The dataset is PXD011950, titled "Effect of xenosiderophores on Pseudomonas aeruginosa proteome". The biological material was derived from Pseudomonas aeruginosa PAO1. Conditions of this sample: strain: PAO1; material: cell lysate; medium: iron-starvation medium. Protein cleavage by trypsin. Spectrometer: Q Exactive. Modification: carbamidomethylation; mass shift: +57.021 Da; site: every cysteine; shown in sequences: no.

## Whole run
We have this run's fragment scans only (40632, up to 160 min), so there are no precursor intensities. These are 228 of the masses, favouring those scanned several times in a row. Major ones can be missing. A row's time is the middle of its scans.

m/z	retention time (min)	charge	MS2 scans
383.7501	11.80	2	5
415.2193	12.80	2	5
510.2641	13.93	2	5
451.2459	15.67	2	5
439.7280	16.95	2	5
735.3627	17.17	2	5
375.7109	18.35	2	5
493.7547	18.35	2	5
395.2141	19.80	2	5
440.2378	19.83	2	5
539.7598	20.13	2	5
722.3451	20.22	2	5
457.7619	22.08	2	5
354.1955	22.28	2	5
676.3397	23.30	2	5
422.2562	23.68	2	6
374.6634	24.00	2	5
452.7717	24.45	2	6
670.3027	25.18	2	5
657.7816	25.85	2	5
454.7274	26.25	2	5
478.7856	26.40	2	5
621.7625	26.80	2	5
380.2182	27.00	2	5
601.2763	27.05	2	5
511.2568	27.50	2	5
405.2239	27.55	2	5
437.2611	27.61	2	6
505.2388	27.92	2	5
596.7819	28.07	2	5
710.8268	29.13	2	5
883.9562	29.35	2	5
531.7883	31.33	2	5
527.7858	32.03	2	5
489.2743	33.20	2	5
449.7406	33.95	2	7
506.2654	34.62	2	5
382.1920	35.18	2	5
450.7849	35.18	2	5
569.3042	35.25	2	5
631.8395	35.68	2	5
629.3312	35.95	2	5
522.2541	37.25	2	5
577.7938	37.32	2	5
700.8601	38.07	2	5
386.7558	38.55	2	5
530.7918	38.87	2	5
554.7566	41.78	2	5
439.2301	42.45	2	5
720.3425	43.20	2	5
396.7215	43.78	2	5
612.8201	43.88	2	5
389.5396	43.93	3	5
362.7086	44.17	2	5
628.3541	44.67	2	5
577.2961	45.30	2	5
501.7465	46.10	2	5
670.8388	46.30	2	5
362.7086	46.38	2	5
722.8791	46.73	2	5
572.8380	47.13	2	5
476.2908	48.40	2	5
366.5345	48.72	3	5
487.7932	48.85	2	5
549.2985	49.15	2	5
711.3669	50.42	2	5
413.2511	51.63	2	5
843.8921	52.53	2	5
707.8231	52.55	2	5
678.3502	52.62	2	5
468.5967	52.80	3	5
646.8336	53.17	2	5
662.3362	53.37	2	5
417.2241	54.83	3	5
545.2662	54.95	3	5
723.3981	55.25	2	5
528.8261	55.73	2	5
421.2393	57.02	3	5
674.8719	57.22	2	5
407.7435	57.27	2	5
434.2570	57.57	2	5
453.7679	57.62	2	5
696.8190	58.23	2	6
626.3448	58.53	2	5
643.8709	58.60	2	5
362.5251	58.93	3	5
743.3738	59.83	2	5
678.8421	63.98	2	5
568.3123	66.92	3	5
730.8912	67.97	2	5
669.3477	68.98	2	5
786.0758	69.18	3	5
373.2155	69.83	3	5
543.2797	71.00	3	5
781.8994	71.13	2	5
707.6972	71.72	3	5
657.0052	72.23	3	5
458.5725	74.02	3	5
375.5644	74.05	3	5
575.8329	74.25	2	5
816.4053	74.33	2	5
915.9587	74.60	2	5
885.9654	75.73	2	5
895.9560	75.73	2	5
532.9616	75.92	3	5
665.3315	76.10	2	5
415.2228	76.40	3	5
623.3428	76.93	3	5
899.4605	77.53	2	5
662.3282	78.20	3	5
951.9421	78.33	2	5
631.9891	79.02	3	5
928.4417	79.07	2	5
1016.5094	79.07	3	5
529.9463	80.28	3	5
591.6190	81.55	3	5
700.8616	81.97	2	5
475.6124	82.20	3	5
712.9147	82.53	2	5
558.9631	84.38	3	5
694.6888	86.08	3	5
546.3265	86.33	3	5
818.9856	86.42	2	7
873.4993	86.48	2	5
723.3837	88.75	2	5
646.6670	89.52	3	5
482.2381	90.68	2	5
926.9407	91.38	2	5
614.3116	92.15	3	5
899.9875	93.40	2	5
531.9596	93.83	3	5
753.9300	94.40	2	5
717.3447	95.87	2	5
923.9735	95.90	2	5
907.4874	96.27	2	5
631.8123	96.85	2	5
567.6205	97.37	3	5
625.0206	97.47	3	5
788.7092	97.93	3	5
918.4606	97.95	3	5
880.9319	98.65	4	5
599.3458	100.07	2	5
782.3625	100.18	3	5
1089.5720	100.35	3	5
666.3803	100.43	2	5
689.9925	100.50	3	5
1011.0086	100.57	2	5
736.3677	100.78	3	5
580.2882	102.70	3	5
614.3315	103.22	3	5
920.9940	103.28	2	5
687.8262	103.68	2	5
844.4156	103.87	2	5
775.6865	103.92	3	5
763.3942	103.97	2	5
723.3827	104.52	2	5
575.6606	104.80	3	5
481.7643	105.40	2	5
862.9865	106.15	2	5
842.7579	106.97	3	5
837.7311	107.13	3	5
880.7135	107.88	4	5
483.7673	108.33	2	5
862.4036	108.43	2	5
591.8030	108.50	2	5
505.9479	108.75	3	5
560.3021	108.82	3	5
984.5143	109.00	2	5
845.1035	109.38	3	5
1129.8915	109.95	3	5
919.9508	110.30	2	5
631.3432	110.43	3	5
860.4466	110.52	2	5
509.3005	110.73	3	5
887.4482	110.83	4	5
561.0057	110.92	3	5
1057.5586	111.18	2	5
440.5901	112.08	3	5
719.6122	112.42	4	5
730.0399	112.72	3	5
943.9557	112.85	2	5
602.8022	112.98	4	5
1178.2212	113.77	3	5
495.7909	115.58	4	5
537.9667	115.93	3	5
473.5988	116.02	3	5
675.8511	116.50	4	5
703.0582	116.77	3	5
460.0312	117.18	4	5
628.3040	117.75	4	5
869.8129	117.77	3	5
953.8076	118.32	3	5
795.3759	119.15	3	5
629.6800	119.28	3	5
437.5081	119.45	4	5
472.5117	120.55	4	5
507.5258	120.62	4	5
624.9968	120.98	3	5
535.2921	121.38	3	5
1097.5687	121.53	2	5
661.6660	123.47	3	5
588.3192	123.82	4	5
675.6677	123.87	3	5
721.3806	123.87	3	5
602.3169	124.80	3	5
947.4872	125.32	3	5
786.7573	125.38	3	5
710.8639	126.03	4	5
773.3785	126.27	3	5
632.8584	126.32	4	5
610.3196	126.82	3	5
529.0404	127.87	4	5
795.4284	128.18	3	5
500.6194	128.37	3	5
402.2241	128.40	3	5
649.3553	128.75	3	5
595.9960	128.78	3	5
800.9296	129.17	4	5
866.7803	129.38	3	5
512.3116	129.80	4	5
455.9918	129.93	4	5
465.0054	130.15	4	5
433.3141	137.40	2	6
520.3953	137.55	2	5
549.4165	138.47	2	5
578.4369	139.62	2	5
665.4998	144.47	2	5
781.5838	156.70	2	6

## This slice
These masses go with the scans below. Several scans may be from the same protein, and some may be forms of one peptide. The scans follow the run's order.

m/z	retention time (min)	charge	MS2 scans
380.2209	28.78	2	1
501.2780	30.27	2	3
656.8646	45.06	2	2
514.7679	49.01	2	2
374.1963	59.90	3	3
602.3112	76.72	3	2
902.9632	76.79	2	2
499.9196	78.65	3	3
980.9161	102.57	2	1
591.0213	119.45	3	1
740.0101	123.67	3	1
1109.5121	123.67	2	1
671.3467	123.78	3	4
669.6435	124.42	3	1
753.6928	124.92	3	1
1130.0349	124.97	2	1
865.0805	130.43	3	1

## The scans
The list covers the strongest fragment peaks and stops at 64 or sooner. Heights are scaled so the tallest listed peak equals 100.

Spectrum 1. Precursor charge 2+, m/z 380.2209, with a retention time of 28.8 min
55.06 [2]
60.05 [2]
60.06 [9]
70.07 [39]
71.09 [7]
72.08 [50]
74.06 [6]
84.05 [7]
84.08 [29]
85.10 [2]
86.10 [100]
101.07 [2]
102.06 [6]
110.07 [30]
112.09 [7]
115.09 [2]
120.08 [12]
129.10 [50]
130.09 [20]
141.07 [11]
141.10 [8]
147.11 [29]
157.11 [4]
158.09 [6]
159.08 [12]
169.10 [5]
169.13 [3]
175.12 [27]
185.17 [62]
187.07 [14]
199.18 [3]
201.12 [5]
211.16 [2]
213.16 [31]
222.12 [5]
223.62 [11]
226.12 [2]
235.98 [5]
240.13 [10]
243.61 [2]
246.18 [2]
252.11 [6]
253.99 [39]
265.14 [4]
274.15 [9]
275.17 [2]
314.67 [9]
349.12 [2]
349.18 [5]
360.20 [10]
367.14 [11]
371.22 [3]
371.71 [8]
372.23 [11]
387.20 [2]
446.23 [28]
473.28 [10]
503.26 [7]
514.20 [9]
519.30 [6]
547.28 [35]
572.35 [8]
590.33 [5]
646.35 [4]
Interpreted peaks:
175.12,y1+
349.18,y3+
446.23,y4+
223.62,y4++
547.28,y5+
274.15,y5++
646.35,y6+
213.16,b2+
157.11,y1-H2O+
158.09,y1-NH3+
265.14,y5-H2O++
314.67,y6-H2O++
185.17,a2+
371.71,prec-NH3++
201.12,int VT
60.05,immonium S
70.07,immonium P
72.08,immonium V
74.06,immonium T
86.10,immonium L/I
112.09,immonium R-NH3
Match: IVTPSSR
Match probability: 98%
Source protein: 3-hydroxyisobutyryl-CoA hydrolase (PA0744, Q9I5I5)

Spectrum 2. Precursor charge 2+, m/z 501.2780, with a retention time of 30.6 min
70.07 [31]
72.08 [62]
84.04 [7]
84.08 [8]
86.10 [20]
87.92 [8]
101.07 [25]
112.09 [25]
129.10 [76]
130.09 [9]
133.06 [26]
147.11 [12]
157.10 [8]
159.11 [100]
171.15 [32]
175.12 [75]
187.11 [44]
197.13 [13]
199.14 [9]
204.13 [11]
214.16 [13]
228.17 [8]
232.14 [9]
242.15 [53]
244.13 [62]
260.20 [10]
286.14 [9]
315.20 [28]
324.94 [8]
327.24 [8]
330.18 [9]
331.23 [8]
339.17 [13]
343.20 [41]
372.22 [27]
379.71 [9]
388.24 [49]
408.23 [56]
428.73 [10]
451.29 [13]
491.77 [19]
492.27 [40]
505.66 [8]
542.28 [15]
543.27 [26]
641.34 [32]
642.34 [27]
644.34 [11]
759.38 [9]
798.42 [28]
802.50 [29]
Interpreted peaks:
175.12,y1+
388.24,y3+
330.18,y6++
379.71,y7++
408.23,y8++
187.11,b2+
244.13,b3+
343.20,b4+
542.28,y5-H2O+
543.27,y5-NH3+
641.34,y6-H2O+
642.34,y6-NH3+
798.42,y8-NH3+
159.11,a2+
315.20,a4+
492.27,prec-H2O++
129.10,int VG-CO
157.10,int VG
171.15,int VV-CO
199.14,int VV
72.08,immonium V
112.09,immonium R-NH3
Match: SVGVVGDGRR
Match probability: 75%
Runners-up: another sequence or form (25%)
Source protein: GMP synthase [glutamine-hydrolyzing] (guaA, Q9HXM6), if the peptide is right

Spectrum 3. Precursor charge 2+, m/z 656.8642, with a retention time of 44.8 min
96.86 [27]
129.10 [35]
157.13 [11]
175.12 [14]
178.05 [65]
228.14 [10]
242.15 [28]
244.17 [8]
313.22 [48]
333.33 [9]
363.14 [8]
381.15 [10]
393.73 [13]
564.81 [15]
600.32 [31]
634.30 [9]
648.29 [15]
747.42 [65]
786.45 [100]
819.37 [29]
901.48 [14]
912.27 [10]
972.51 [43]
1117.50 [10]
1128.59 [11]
Interpreted peaks:
786.45,y6+
393.73,y6++
901.48,y7+
972.51,y8+
1128.59,y10+
564.81,y10++
600.32,y11++
242.15,b3+
129.10,y1-H2O+
157.13,a2+
228.14,int AGV
Match: LAGVADPEEKRK
Match probability: 99%
Source protein: GMP synthase [glutamine-hydrolyzing] (guaA, Q9HXM6)

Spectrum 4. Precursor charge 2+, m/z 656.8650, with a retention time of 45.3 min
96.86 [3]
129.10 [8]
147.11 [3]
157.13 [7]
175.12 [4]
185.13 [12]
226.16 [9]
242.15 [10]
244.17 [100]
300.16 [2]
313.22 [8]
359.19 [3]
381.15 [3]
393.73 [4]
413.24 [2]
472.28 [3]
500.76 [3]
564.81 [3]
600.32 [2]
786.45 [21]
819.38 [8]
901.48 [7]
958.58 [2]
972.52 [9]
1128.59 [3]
The same precursor as scan 3 and at about the same time. Shared peaks include scan 3's b3+, y6+, y6++, y7+, y8+, y10+, y10++ and y11++.
Interpreted peaks:
147.11,y1+
786.45,y6+
393.73,y6++
901.48,y7+
972.52,y8+
1128.59,y10+
564.81,y10++
600.32,y11++
185.13,b2+
242.15,b3+
129.10,y1-H2O+
157.13,a2+
Match: LAGVADPEEKRK
Match probability: 99%
Source protein: GMP synthase [glutamine-hydrolyzing] (guaA, Q9HXM6)

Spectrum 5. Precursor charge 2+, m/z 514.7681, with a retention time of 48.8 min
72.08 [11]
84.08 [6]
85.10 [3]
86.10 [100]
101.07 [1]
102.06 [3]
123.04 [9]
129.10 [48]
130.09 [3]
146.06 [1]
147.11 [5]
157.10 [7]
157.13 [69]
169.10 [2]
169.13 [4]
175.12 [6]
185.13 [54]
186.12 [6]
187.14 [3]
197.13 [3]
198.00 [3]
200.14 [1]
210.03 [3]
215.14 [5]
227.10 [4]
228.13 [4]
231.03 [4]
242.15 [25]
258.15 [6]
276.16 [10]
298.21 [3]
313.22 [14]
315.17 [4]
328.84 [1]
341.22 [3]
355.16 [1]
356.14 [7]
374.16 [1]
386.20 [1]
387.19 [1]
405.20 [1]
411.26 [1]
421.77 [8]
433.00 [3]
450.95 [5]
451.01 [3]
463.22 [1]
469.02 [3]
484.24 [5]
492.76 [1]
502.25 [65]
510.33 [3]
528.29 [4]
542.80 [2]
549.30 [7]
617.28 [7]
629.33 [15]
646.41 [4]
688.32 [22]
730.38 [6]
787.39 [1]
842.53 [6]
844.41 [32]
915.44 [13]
Relative to scan 3, the neutral mass is about 284.19 Da lighter. The peaks in common include that scan's b3+. Shifted by that mass: scan 3's y6+ to 502.25 (y4+ here), y7+ to 617.28 (y5+ here), y8+ to 688.32 (y6+ here), y10+ to 844.41 (y8+ here).
Interpreted peaks:
147.11,y1+
276.16,y2+
405.20,y3+
502.25,y4+
617.28,y5+
688.32,y6+
787.39,y7+
844.41,y8+
915.44,y9+
185.13,b2+
242.15,b3+
341.22,b4+
129.10,y1-H2O+
130.09,y1-NH3+
258.15,y2-H2O+
387.19,y3-H2O+
484.24,y4-H2O+
157.13,a2+
313.22,a4+
157.10,int GV
227.10,int PE
228.13,int AGV
356.14,int PEE
72.08,immonium V
84.08,immonium K-NH3
86.10,immonium L/I
102.06,immonium E
Match: LAGVADPEEK
Match probability: 99%
Source protein: GMP synthase [glutamine-hydrolyzing] (guaA, Q9HXM6)

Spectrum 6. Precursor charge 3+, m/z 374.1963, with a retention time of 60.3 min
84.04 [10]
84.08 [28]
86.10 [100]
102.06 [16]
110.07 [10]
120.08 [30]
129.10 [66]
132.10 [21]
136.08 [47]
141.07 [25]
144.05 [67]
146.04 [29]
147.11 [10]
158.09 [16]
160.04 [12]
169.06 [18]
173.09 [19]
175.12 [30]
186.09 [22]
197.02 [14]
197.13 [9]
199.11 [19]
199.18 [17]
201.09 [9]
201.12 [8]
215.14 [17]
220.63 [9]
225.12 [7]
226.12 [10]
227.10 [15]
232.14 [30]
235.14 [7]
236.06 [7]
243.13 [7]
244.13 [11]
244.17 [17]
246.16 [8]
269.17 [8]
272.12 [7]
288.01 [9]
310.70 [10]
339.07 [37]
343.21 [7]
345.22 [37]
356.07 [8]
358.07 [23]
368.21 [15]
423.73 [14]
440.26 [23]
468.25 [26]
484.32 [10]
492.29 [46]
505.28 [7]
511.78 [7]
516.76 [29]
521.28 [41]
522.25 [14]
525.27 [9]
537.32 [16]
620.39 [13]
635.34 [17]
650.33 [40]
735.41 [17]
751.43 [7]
Interpreted peaks:
175.12,y1+
232.14,y2+
345.22,y3+
492.29,y4+
620.39,y5+
310.70,y5++
735.41,y6+
368.21,y6++
468.25,y8++
525.27,y9++
186.09,b2+
423.73,y7-H2O++
516.76,y9-NH3++
169.06,b2-NH3+
158.09,a2+
84.04,immonium E-H2O
84.08,immonium K-NH3
86.10,immonium L/I
102.06,immonium E
120.08,immonium F
Match: ANAEDKFLGR
Match probability: 99%
Source protein: GMP synthase [glutamine-hydrolyzing] (guaA, Q9HXM6)

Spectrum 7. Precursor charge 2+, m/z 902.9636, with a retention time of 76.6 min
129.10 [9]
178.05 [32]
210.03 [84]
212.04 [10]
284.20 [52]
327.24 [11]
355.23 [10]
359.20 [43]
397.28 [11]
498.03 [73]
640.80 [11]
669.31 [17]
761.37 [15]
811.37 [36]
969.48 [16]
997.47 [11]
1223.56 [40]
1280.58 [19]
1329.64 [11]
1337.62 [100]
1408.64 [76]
Interpreted peaks:
359.20,y3+
811.37,y7+
997.47,y9+
1223.56,y11+
1280.58,y12+
640.80,y12++
1337.62,y13+
669.31,y13++
1408.64,y14+
761.37,y15++
284.20,b3+
397.28,b4+
355.23,int ILAG
Match: GIILAGGPESVHEADSPR
Match probability: 90%
Source protein: GMP synthase [glutamine-hydrolyzing] (guaA, Q9HXM6)

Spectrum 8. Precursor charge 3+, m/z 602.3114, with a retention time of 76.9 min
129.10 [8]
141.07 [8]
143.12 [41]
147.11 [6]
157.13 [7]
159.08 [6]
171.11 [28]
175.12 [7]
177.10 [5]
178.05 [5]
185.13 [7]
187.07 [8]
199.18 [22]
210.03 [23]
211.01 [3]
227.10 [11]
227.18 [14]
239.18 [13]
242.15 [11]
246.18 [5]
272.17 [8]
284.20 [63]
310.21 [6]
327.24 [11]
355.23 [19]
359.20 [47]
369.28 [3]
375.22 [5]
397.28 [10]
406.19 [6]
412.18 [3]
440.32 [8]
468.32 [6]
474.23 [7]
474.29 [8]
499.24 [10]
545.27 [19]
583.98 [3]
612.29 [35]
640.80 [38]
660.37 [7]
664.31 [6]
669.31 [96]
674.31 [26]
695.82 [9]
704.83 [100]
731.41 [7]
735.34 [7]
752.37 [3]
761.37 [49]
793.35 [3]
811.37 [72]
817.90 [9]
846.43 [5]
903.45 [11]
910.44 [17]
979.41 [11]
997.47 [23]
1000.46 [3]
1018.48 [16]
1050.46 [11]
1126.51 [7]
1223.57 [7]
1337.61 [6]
Same neutral mass as scan 7, in a different charge state and at about the same time. Shared peaks include that scan's y3+, y7+, y9+, y11+, y12++, y13+, y13++ and y15++.
Interpreted peaks:
175.12,y1+
272.17,y2+
359.20,y3+
474.23,y4+
545.27,y5+
674.31,y6+
811.37,y7+
406.19,y7++
910.44,y8+
997.47,y9+
499.24,y9++
1126.51,y10+
1223.57,y11+
612.29,y11++
640.80,y12++
1337.61,y13+
669.31,y13++
704.83,y14++
761.37,y15++
817.90,y16++
171.11,b2+
284.20,b3+
397.28,b4+
468.32,b5+
695.82,y14-H2O++
752.37,y15-H2O++
143.12,a2+
369.28,a4+
440.32,a5+
157.13,int LA-CO
159.08,int AD-CO
185.13,int LA
187.07,int AD
199.18,int II-CO
227.10,int PE
227.18,int II
242.15,int LAG
355.23,int ILAG
Match: GIILAGGPESVHEADSPR
Match probability: 99%
Source protein: GMP synthase [glutamine-hydrolyzing] (guaA, Q9HXM6)

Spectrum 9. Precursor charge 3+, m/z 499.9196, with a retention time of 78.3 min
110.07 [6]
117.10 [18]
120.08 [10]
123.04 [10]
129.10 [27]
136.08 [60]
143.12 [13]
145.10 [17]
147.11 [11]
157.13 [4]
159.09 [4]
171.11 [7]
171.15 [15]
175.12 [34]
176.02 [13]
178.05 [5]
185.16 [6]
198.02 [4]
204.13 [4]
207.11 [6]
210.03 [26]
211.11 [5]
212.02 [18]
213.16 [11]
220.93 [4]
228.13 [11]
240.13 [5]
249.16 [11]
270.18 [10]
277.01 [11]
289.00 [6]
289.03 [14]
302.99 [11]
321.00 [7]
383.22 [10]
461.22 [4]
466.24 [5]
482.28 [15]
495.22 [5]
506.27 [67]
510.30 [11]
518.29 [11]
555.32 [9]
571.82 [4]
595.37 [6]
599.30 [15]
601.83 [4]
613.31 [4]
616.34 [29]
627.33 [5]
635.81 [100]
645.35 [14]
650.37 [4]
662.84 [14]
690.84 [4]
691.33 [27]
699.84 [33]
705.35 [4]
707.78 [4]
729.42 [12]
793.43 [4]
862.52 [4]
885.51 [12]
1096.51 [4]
Interpreted peaks:
175.12,y1+
466.24,y4+
613.31,y5+
506.27,y8++
635.81,y11++
699.84,y12++
228.13,b2+
690.84,y12-H2O++
691.33,y12-NH3++
211.11,b2-NH3+
120.08,immonium F
136.08,immonium Y
Match: VQGSDLREFGYAR
Match probability: 99%
Source protein: GMP synthase [glutamine-hydrolyzing] (guaA, Q9HXM6)
Probable co-eluting peptide: IGVLGLNGAGK (2+, m/z 499.80): y1+ 147.11, b2+ 171.11, y2+ 204.13, b3+ 270.18, y7+ 616.34, y8+ 729.42, y10+ 885.51

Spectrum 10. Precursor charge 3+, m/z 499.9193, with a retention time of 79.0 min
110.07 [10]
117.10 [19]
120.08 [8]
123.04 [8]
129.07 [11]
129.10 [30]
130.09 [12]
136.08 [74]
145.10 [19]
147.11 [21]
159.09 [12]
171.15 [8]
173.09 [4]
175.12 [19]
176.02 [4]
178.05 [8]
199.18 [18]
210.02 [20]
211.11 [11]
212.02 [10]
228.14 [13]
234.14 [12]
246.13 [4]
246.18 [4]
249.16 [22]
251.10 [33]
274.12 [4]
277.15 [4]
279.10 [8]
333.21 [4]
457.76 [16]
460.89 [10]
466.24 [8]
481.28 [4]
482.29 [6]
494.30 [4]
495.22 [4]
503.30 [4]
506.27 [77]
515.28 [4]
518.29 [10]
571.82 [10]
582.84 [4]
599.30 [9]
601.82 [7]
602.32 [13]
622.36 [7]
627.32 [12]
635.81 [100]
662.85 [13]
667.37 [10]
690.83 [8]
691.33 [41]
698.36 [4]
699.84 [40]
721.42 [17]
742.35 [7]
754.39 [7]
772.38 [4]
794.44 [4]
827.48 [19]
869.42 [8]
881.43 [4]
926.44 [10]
The same precursor as scan 9. The peaks in common include scan 9's b2+, y1+, y4+, y8++, y11++ and y12++.
Interpreted peaks:
175.12,y1+
466.24,y4+
742.35,y6+
506.27,y8++
635.81,y11++
699.84,y12++
228.14,b2+
881.43,y7-NH3+
690.83,y12-H2O++
691.33,y12-NH3++
211.11,b2-NH3+
120.08,immonium F
136.08,immonium Y
Match: VQGSDLREFGYAR
Match probability: 99%
Source protein: GMP synthase [glutamine-hydrolyzing] (guaA, Q9HXM6)

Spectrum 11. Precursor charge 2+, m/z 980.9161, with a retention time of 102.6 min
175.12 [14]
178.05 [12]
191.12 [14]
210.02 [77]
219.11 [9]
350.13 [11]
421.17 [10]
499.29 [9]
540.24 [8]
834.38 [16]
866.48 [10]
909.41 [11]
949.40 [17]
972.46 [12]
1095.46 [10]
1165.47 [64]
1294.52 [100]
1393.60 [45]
Interpreted peaks:
175.12,y1+
834.38,y7+
949.40,y8+
1165.47,y10+
1294.52,y11+
1393.60,y12+
219.11,b2+
421.17,b4+
191.12,a2+
350.13,int FSD
Match: AFSDFVESEDMAEEQAR
Match probability: 99%
Source protein: Nucleoid-associated protein PA3849 (PA3849, Q9HXF7) (or a close relative)

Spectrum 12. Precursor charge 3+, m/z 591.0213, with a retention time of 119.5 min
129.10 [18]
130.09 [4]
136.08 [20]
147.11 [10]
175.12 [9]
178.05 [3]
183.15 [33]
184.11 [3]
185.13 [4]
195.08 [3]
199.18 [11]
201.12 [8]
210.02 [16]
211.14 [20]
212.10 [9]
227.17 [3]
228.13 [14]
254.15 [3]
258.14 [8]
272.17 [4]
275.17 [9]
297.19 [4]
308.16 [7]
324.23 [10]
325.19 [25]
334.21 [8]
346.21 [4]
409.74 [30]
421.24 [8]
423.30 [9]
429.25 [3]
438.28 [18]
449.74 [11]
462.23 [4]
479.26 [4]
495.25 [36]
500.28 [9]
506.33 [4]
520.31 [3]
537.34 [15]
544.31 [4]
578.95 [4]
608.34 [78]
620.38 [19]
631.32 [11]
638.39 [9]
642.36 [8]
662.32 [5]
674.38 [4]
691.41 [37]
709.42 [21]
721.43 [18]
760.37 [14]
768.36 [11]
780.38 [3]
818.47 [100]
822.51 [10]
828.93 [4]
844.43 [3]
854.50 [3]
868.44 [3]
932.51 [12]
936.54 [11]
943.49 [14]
Interpreted peaks: nothing assigned
Match: no confident match

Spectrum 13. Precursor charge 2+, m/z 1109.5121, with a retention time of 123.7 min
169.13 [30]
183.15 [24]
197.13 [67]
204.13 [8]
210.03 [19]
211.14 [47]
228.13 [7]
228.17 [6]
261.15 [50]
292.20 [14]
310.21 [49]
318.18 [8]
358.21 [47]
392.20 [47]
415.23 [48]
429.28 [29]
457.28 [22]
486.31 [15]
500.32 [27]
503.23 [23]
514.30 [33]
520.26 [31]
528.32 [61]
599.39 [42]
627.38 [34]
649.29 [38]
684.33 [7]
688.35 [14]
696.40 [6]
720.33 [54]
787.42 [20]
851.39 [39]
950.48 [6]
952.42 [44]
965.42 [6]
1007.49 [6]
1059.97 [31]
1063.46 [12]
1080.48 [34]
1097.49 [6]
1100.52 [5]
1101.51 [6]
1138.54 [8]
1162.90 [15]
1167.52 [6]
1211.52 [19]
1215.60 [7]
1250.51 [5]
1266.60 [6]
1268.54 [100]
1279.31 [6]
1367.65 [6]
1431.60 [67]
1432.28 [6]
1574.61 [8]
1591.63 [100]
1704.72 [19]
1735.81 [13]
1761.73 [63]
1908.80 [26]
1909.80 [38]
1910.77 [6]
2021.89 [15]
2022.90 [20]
Interpreted peaks:
204.13,y2+
261.15,y3+
392.20,y4+
520.26,y5+
649.29,y6+
720.33,y7+
952.42,y9+
1080.48,y10+
1211.52,y11+
1268.54,y12+
1431.60,y13+
1591.63,y14+
1704.72,y15+
1761.73,y16+
1908.80,y17+
2021.89,y18+
1059.97,y19++
197.13,b2+
310.21,b3+
457.28,b4+
514.30,b5+
627.38,b6+
787.42,b7+
950.48,b8+
1007.49,b9+
1138.54,b10+
1266.60,b11+
1367.65,b12+
503.23,y5-NH3+
1063.46,y10-NH3+
1574.61,y14-NH3+
292.20,b3-H2O+
169.13,a2+
429.28,a4+
486.31,a5+
599.39,a6+
1100.52,prec-H2O++
183.15,int PL-CO
211.14,int PL
318.18,int LFG
358.21,int PLF
415.23,int PLFG
528.32,int PLFGI
688.35,int PLFGIC
1909.80,y17+ iso1
2022.90,y18+ iso1
Match: VPLFGICYGMQTMAEQMGGK
Match probability: 99%
Source protein: GMP synthase [glutamine-hydrolyzing] (guaA, Q9HXM6)

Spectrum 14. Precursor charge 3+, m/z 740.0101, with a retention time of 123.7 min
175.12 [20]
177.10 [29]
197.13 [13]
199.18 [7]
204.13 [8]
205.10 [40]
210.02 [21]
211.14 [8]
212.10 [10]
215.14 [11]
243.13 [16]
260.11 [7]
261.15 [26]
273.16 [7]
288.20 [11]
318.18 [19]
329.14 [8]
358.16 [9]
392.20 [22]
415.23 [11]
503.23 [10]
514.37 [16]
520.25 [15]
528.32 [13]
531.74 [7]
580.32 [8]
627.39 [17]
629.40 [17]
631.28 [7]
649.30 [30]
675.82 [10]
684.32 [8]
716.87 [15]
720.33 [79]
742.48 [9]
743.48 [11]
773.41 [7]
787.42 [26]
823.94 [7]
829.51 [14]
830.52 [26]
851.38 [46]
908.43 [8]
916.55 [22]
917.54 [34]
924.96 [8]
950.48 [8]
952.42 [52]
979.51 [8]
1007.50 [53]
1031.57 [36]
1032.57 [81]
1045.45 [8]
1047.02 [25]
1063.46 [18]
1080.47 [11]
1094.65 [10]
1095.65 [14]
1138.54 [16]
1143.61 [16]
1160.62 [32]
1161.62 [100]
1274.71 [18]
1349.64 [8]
The same neutral mass as scan 13, in a different charge state and at about the same time. Recurring here: scan 13's y2+, y3+, y4+, y5+, y6+, y7+, y9+ and y10+.
Interpreted peaks:
204.13,y2+
261.15,y3+
392.20,y4+
520.25,y5+
649.30,y6+
720.33,y7+
851.38,y8+
952.42,y9+
1080.47,y10+
197.13,b2+
627.39,b6+
787.42,b7+
950.48,b8+
1007.50,b9+
1138.54,b10+
503.23,y5-NH3+
631.28,y6-H2O+
1063.46,y10-NH3+
531.74,y10-H2O++
1349.64,b12-H2O+
979.51,a9+
318.18,int LFG
329.14,int AEQ
415.23,int PLFG
528.32,int PLFGI
Match: VPLFGICYGMQTMAEQMGGK
Match probability: 99%
Source protein: GMP synthase [glutamine-hydrolyzing] (guaA, Q9HXM6)

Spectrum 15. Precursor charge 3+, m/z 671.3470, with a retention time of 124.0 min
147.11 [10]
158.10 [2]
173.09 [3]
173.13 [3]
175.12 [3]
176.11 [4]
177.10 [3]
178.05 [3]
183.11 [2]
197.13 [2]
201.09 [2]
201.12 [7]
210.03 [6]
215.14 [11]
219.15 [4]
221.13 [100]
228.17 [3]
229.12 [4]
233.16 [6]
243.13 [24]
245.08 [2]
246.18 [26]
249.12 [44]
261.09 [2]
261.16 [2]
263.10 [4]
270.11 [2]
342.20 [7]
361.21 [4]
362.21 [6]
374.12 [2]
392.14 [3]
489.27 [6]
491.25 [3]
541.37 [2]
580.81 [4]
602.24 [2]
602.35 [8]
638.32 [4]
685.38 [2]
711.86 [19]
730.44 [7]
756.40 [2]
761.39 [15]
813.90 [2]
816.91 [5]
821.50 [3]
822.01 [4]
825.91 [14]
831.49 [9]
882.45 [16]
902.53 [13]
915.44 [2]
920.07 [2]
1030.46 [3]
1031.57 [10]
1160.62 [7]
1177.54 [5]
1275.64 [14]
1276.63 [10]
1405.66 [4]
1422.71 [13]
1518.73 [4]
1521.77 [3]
Interpreted peaks:
147.11,y1+
246.18,y2+
361.21,y3+
489.27,y4+
602.35,y5+
730.44,y6+
831.49,y7+
902.53,y8+
1031.57,y9+
1160.62,y10+
580.81,y10++
1275.64,y11+
638.32,y11++
1422.71,y12+
711.86,y12++
1521.77,y13+
761.39,y13++
825.91,y14++
882.45,y15++
249.12,b2+
362.21,b3+
491.25,b4+
228.17,y2-H2O+
816.91,y14-H2O++
221.13,a2+
173.09,int AT
201.09,int EA
201.12,int EV-CO
215.14,int IE-CO
229.12,int EV
233.16,int FI-CO
243.13,int IE
245.08,int DE
261.16,int FI
263.10,int FD
342.20,int IEV
374.12,int DEE
392.14,int FDE
Match: TFIEVFDEEATKLQDVK
Match probability: 99%
Source protein: GMP synthase [glutamine-hydrolyzing] (guaA, Q9HXM6)

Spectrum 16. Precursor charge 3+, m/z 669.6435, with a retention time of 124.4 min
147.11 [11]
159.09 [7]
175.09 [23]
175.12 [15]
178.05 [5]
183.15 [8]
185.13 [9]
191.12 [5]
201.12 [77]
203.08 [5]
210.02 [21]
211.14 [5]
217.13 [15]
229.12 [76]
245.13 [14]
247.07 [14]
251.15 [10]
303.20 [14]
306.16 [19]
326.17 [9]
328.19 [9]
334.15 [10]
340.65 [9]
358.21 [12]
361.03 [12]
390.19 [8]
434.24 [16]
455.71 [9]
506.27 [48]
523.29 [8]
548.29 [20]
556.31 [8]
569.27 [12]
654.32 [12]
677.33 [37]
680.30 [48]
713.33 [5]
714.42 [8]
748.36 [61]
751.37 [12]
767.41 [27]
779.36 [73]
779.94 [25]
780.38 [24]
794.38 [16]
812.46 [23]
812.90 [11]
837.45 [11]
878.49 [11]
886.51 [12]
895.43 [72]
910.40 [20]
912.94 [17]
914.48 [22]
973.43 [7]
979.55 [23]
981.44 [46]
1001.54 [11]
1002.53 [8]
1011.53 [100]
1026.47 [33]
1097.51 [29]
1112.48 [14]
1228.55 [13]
Interpreted peaks:
147.11,y1+
303.20,y3+
434.24,y4+
548.29,y5+
677.33,y6+
748.36,y7+
895.43,y8+
1026.47,y9+
1097.51,y10+
1228.55,y11+
251.15,b2+
680.30,b6+
340.65,b6++
779.36,b7+
390.19,b7++
910.40,b8+
455.71,b8++
981.44,b9+
1112.48,b10+
751.37,a7+
Match: LHEGDQVMAMFAENMGVK
Match probability: 99%
Source protein: GMP synthase [glutamine-hydrolyzing] (guaA, Q9HXM6)

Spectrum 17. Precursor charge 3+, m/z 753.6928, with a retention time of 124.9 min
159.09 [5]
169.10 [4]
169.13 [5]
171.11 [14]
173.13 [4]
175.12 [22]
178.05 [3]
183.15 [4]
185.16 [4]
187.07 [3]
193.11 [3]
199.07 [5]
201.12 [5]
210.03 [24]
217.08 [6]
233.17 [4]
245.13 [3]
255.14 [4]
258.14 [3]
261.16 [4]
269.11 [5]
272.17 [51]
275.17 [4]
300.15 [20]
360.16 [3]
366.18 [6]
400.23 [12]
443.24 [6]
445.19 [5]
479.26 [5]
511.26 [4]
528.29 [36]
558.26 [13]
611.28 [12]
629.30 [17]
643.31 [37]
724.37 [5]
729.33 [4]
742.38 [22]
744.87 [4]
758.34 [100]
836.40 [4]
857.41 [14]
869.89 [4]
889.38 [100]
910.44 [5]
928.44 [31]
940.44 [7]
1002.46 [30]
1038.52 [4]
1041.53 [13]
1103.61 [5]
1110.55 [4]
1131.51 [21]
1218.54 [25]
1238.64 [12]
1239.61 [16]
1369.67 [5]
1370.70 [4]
Interpreted peaks:
175.12,y1+
272.17,y2+
400.23,y3+
528.29,y4+
643.31,y5+
758.34,y6+
889.38,y7+
445.19,y7++
1002.46,y8+
1131.51,y9+
1218.54,y10+
171.11,b2+
300.15,b3+
629.30,b6+
742.38,b7+
857.41,b8+
928.44,b9+
1041.53,b10+
1370.70,b13+
255.14,y2-NH3+
511.26,y4-NH3+
611.28,b6-H2O+
724.37,b7-H2O+
910.44,b9-H2O+
1110.55,b11-H2O+
173.13,int LS-CO
187.07,int GE
199.07,int SE-H2O
201.12,int LS
217.08,int SE
245.13,int LM
360.16,int LMD
558.26,int PMTLD
Match: IGEPMTLDALSELMDDQQPR
Match probability: 99%
Source protein: Nucleoid-associated protein PA3849 (PA3849, Q9HXF7) (or a close relative)

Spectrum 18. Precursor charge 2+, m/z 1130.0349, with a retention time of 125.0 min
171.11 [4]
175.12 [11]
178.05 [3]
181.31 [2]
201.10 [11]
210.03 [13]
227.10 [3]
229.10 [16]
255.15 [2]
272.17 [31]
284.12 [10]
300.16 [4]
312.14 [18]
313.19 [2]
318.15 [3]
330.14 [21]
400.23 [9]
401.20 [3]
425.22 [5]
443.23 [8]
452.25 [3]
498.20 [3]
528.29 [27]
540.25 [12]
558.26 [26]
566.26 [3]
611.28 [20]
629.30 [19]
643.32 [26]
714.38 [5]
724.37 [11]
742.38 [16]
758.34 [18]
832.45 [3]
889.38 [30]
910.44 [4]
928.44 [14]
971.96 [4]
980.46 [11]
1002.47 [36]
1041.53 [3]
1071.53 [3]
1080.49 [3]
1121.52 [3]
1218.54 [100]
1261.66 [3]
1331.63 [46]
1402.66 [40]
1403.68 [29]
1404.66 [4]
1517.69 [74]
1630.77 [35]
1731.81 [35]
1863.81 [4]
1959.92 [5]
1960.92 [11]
Same neutral mass as scan 17, in a different charge state and at about the same time. Recurring here: that scan's y2+, y3+, y4+, y5+, y6+, y7+, y8+ and y10+.
Interpreted peaks:
175.12,y1+
272.17,y2+
400.23,y3+
528.29,y4+
643.32,y5+
758.34,y6+
889.38,y7+
1002.47,y8+
1218.54,y10+
1331.63,y11+
1402.66,y12+
1517.69,y13+
1630.77,y14+
1959.92,y17+
980.46,y17++
171.11,b2+
300.16,b3+
629.30,b6+
742.38,b7+
928.44,b9+
1041.53,b10+
255.15,y2-NH3+
611.28,b6-H2O+
724.37,b7-H2O+
910.44,b9-H2O+
714.38,a7+
1121.52,prec-NH3++
201.10,int PM-CO
227.10,int EP
229.10,int PM
284.12,int GEP
401.20,int TLDA
443.23,int PMTL
558.26,int PMTLD
1960.92,y17+ iso1
Match: IGEPMTLDALSELMDDQQPR
Match probability: 99%
Source protein: Nucleoid-associated protein PA3849 (PA3849, Q9HXF7) (or a close relative)

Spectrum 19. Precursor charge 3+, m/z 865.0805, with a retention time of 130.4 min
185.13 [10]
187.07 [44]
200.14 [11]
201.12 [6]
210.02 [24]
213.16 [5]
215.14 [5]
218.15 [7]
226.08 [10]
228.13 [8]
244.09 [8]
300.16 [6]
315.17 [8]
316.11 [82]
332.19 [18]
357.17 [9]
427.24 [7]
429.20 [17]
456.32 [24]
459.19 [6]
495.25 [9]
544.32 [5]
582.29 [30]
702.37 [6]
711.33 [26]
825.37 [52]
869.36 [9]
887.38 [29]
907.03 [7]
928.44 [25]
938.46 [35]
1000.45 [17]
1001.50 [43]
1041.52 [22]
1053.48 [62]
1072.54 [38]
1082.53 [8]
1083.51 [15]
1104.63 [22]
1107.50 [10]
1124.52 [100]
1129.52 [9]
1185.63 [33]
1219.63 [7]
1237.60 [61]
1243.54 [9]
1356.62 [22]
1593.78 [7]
Interpreted peaks:
218.15,y2+
332.19,y3+
495.25,y4+
582.29,y5+
711.33,y6+
825.37,y7+
938.46,y8+
1053.48,y9+
1124.52,y10+
1237.60,y11+
1593.78,y14+
187.07,b2+
316.11,b3+
429.20,b4+
887.38,b9+
1000.45,b10+
1243.54,b12+
1356.62,b13+
200.14,y2-H2O+
201.12,y2-NH3+
315.17,y3-NH3+
1107.50,y10-NH3+
869.36,b9-H2O+
185.13,int AI
226.08,int EN-H2O
228.13,int NL
244.09,int EN
300.16,int ELG
357.17,int IEN
Match: DAELGDSQAIENLLADLNESYNAK
Match probability: 99%
Source protein: Nucleoid-associated protein PA3849 (PA3849, Q9HXF7) (or a close relative)

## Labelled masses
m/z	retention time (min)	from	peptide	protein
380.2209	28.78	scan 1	IVTPSSR	3-hydroxyisobutyryl-CoA hydrolase (Q9I5I5)
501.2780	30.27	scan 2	SVGVVGDGRR (uncertain)	guaA, if the peptide is right
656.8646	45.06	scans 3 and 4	LAGVADPEEKRK	guaA
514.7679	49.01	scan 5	LAGVADPEEK	guaA
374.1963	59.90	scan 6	ANAEDKFLGR	guaA
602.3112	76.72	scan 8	GIILAGGPESVHEADSPR	guaA
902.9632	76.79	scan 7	GIILAGGPESVHEADSPR	guaA
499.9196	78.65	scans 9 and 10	VQGSDLREFGYAR	guaA
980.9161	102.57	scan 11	AFSDFVESEDMAEEQAR	PA3849 (or a close relative)
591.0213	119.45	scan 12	unknown	-
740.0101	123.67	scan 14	VPLFGICYGMQTMAEQMGGK	guaA
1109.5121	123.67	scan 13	VPLFGICYGMQTMAEQMGGK	guaA
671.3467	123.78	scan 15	TFIEVFDEEATKLQDVK	guaA
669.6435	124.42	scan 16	LHEGDQVMAMFAENMGVK	guaA
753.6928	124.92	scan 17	IGEPMTLDALSELMDDQQPR	PA3849 (or a close relative)
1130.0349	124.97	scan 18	IGEPMTLDALSELMDDQQPR	PA3849 (or a close relative)
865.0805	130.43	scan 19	DAELGDSQAIENLLADLNESYNAK	PA3849 (or a close relative)

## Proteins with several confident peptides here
- Scans 3, 4, 5, 6, 7, 8, 9, 10, 13, 14, 15 and 16: 8 peptides of GMP synthase [glutamine-hydrolyzing] (guaA, Q9HXM6). These scans cover residues 53-70, 80-112, 267-284, 288-309 and 314-330 of its 525 residues. Scan 2 may belong here too.
- Scans 11, 17, 18 and 19: 3 peptides of Nucleoid-associated protein PA3849 (PA3849, Q9HXF7). These scans cover residues 26-49, 206-222 and 238-257 of its 334 residues. Each could also come from a close relative.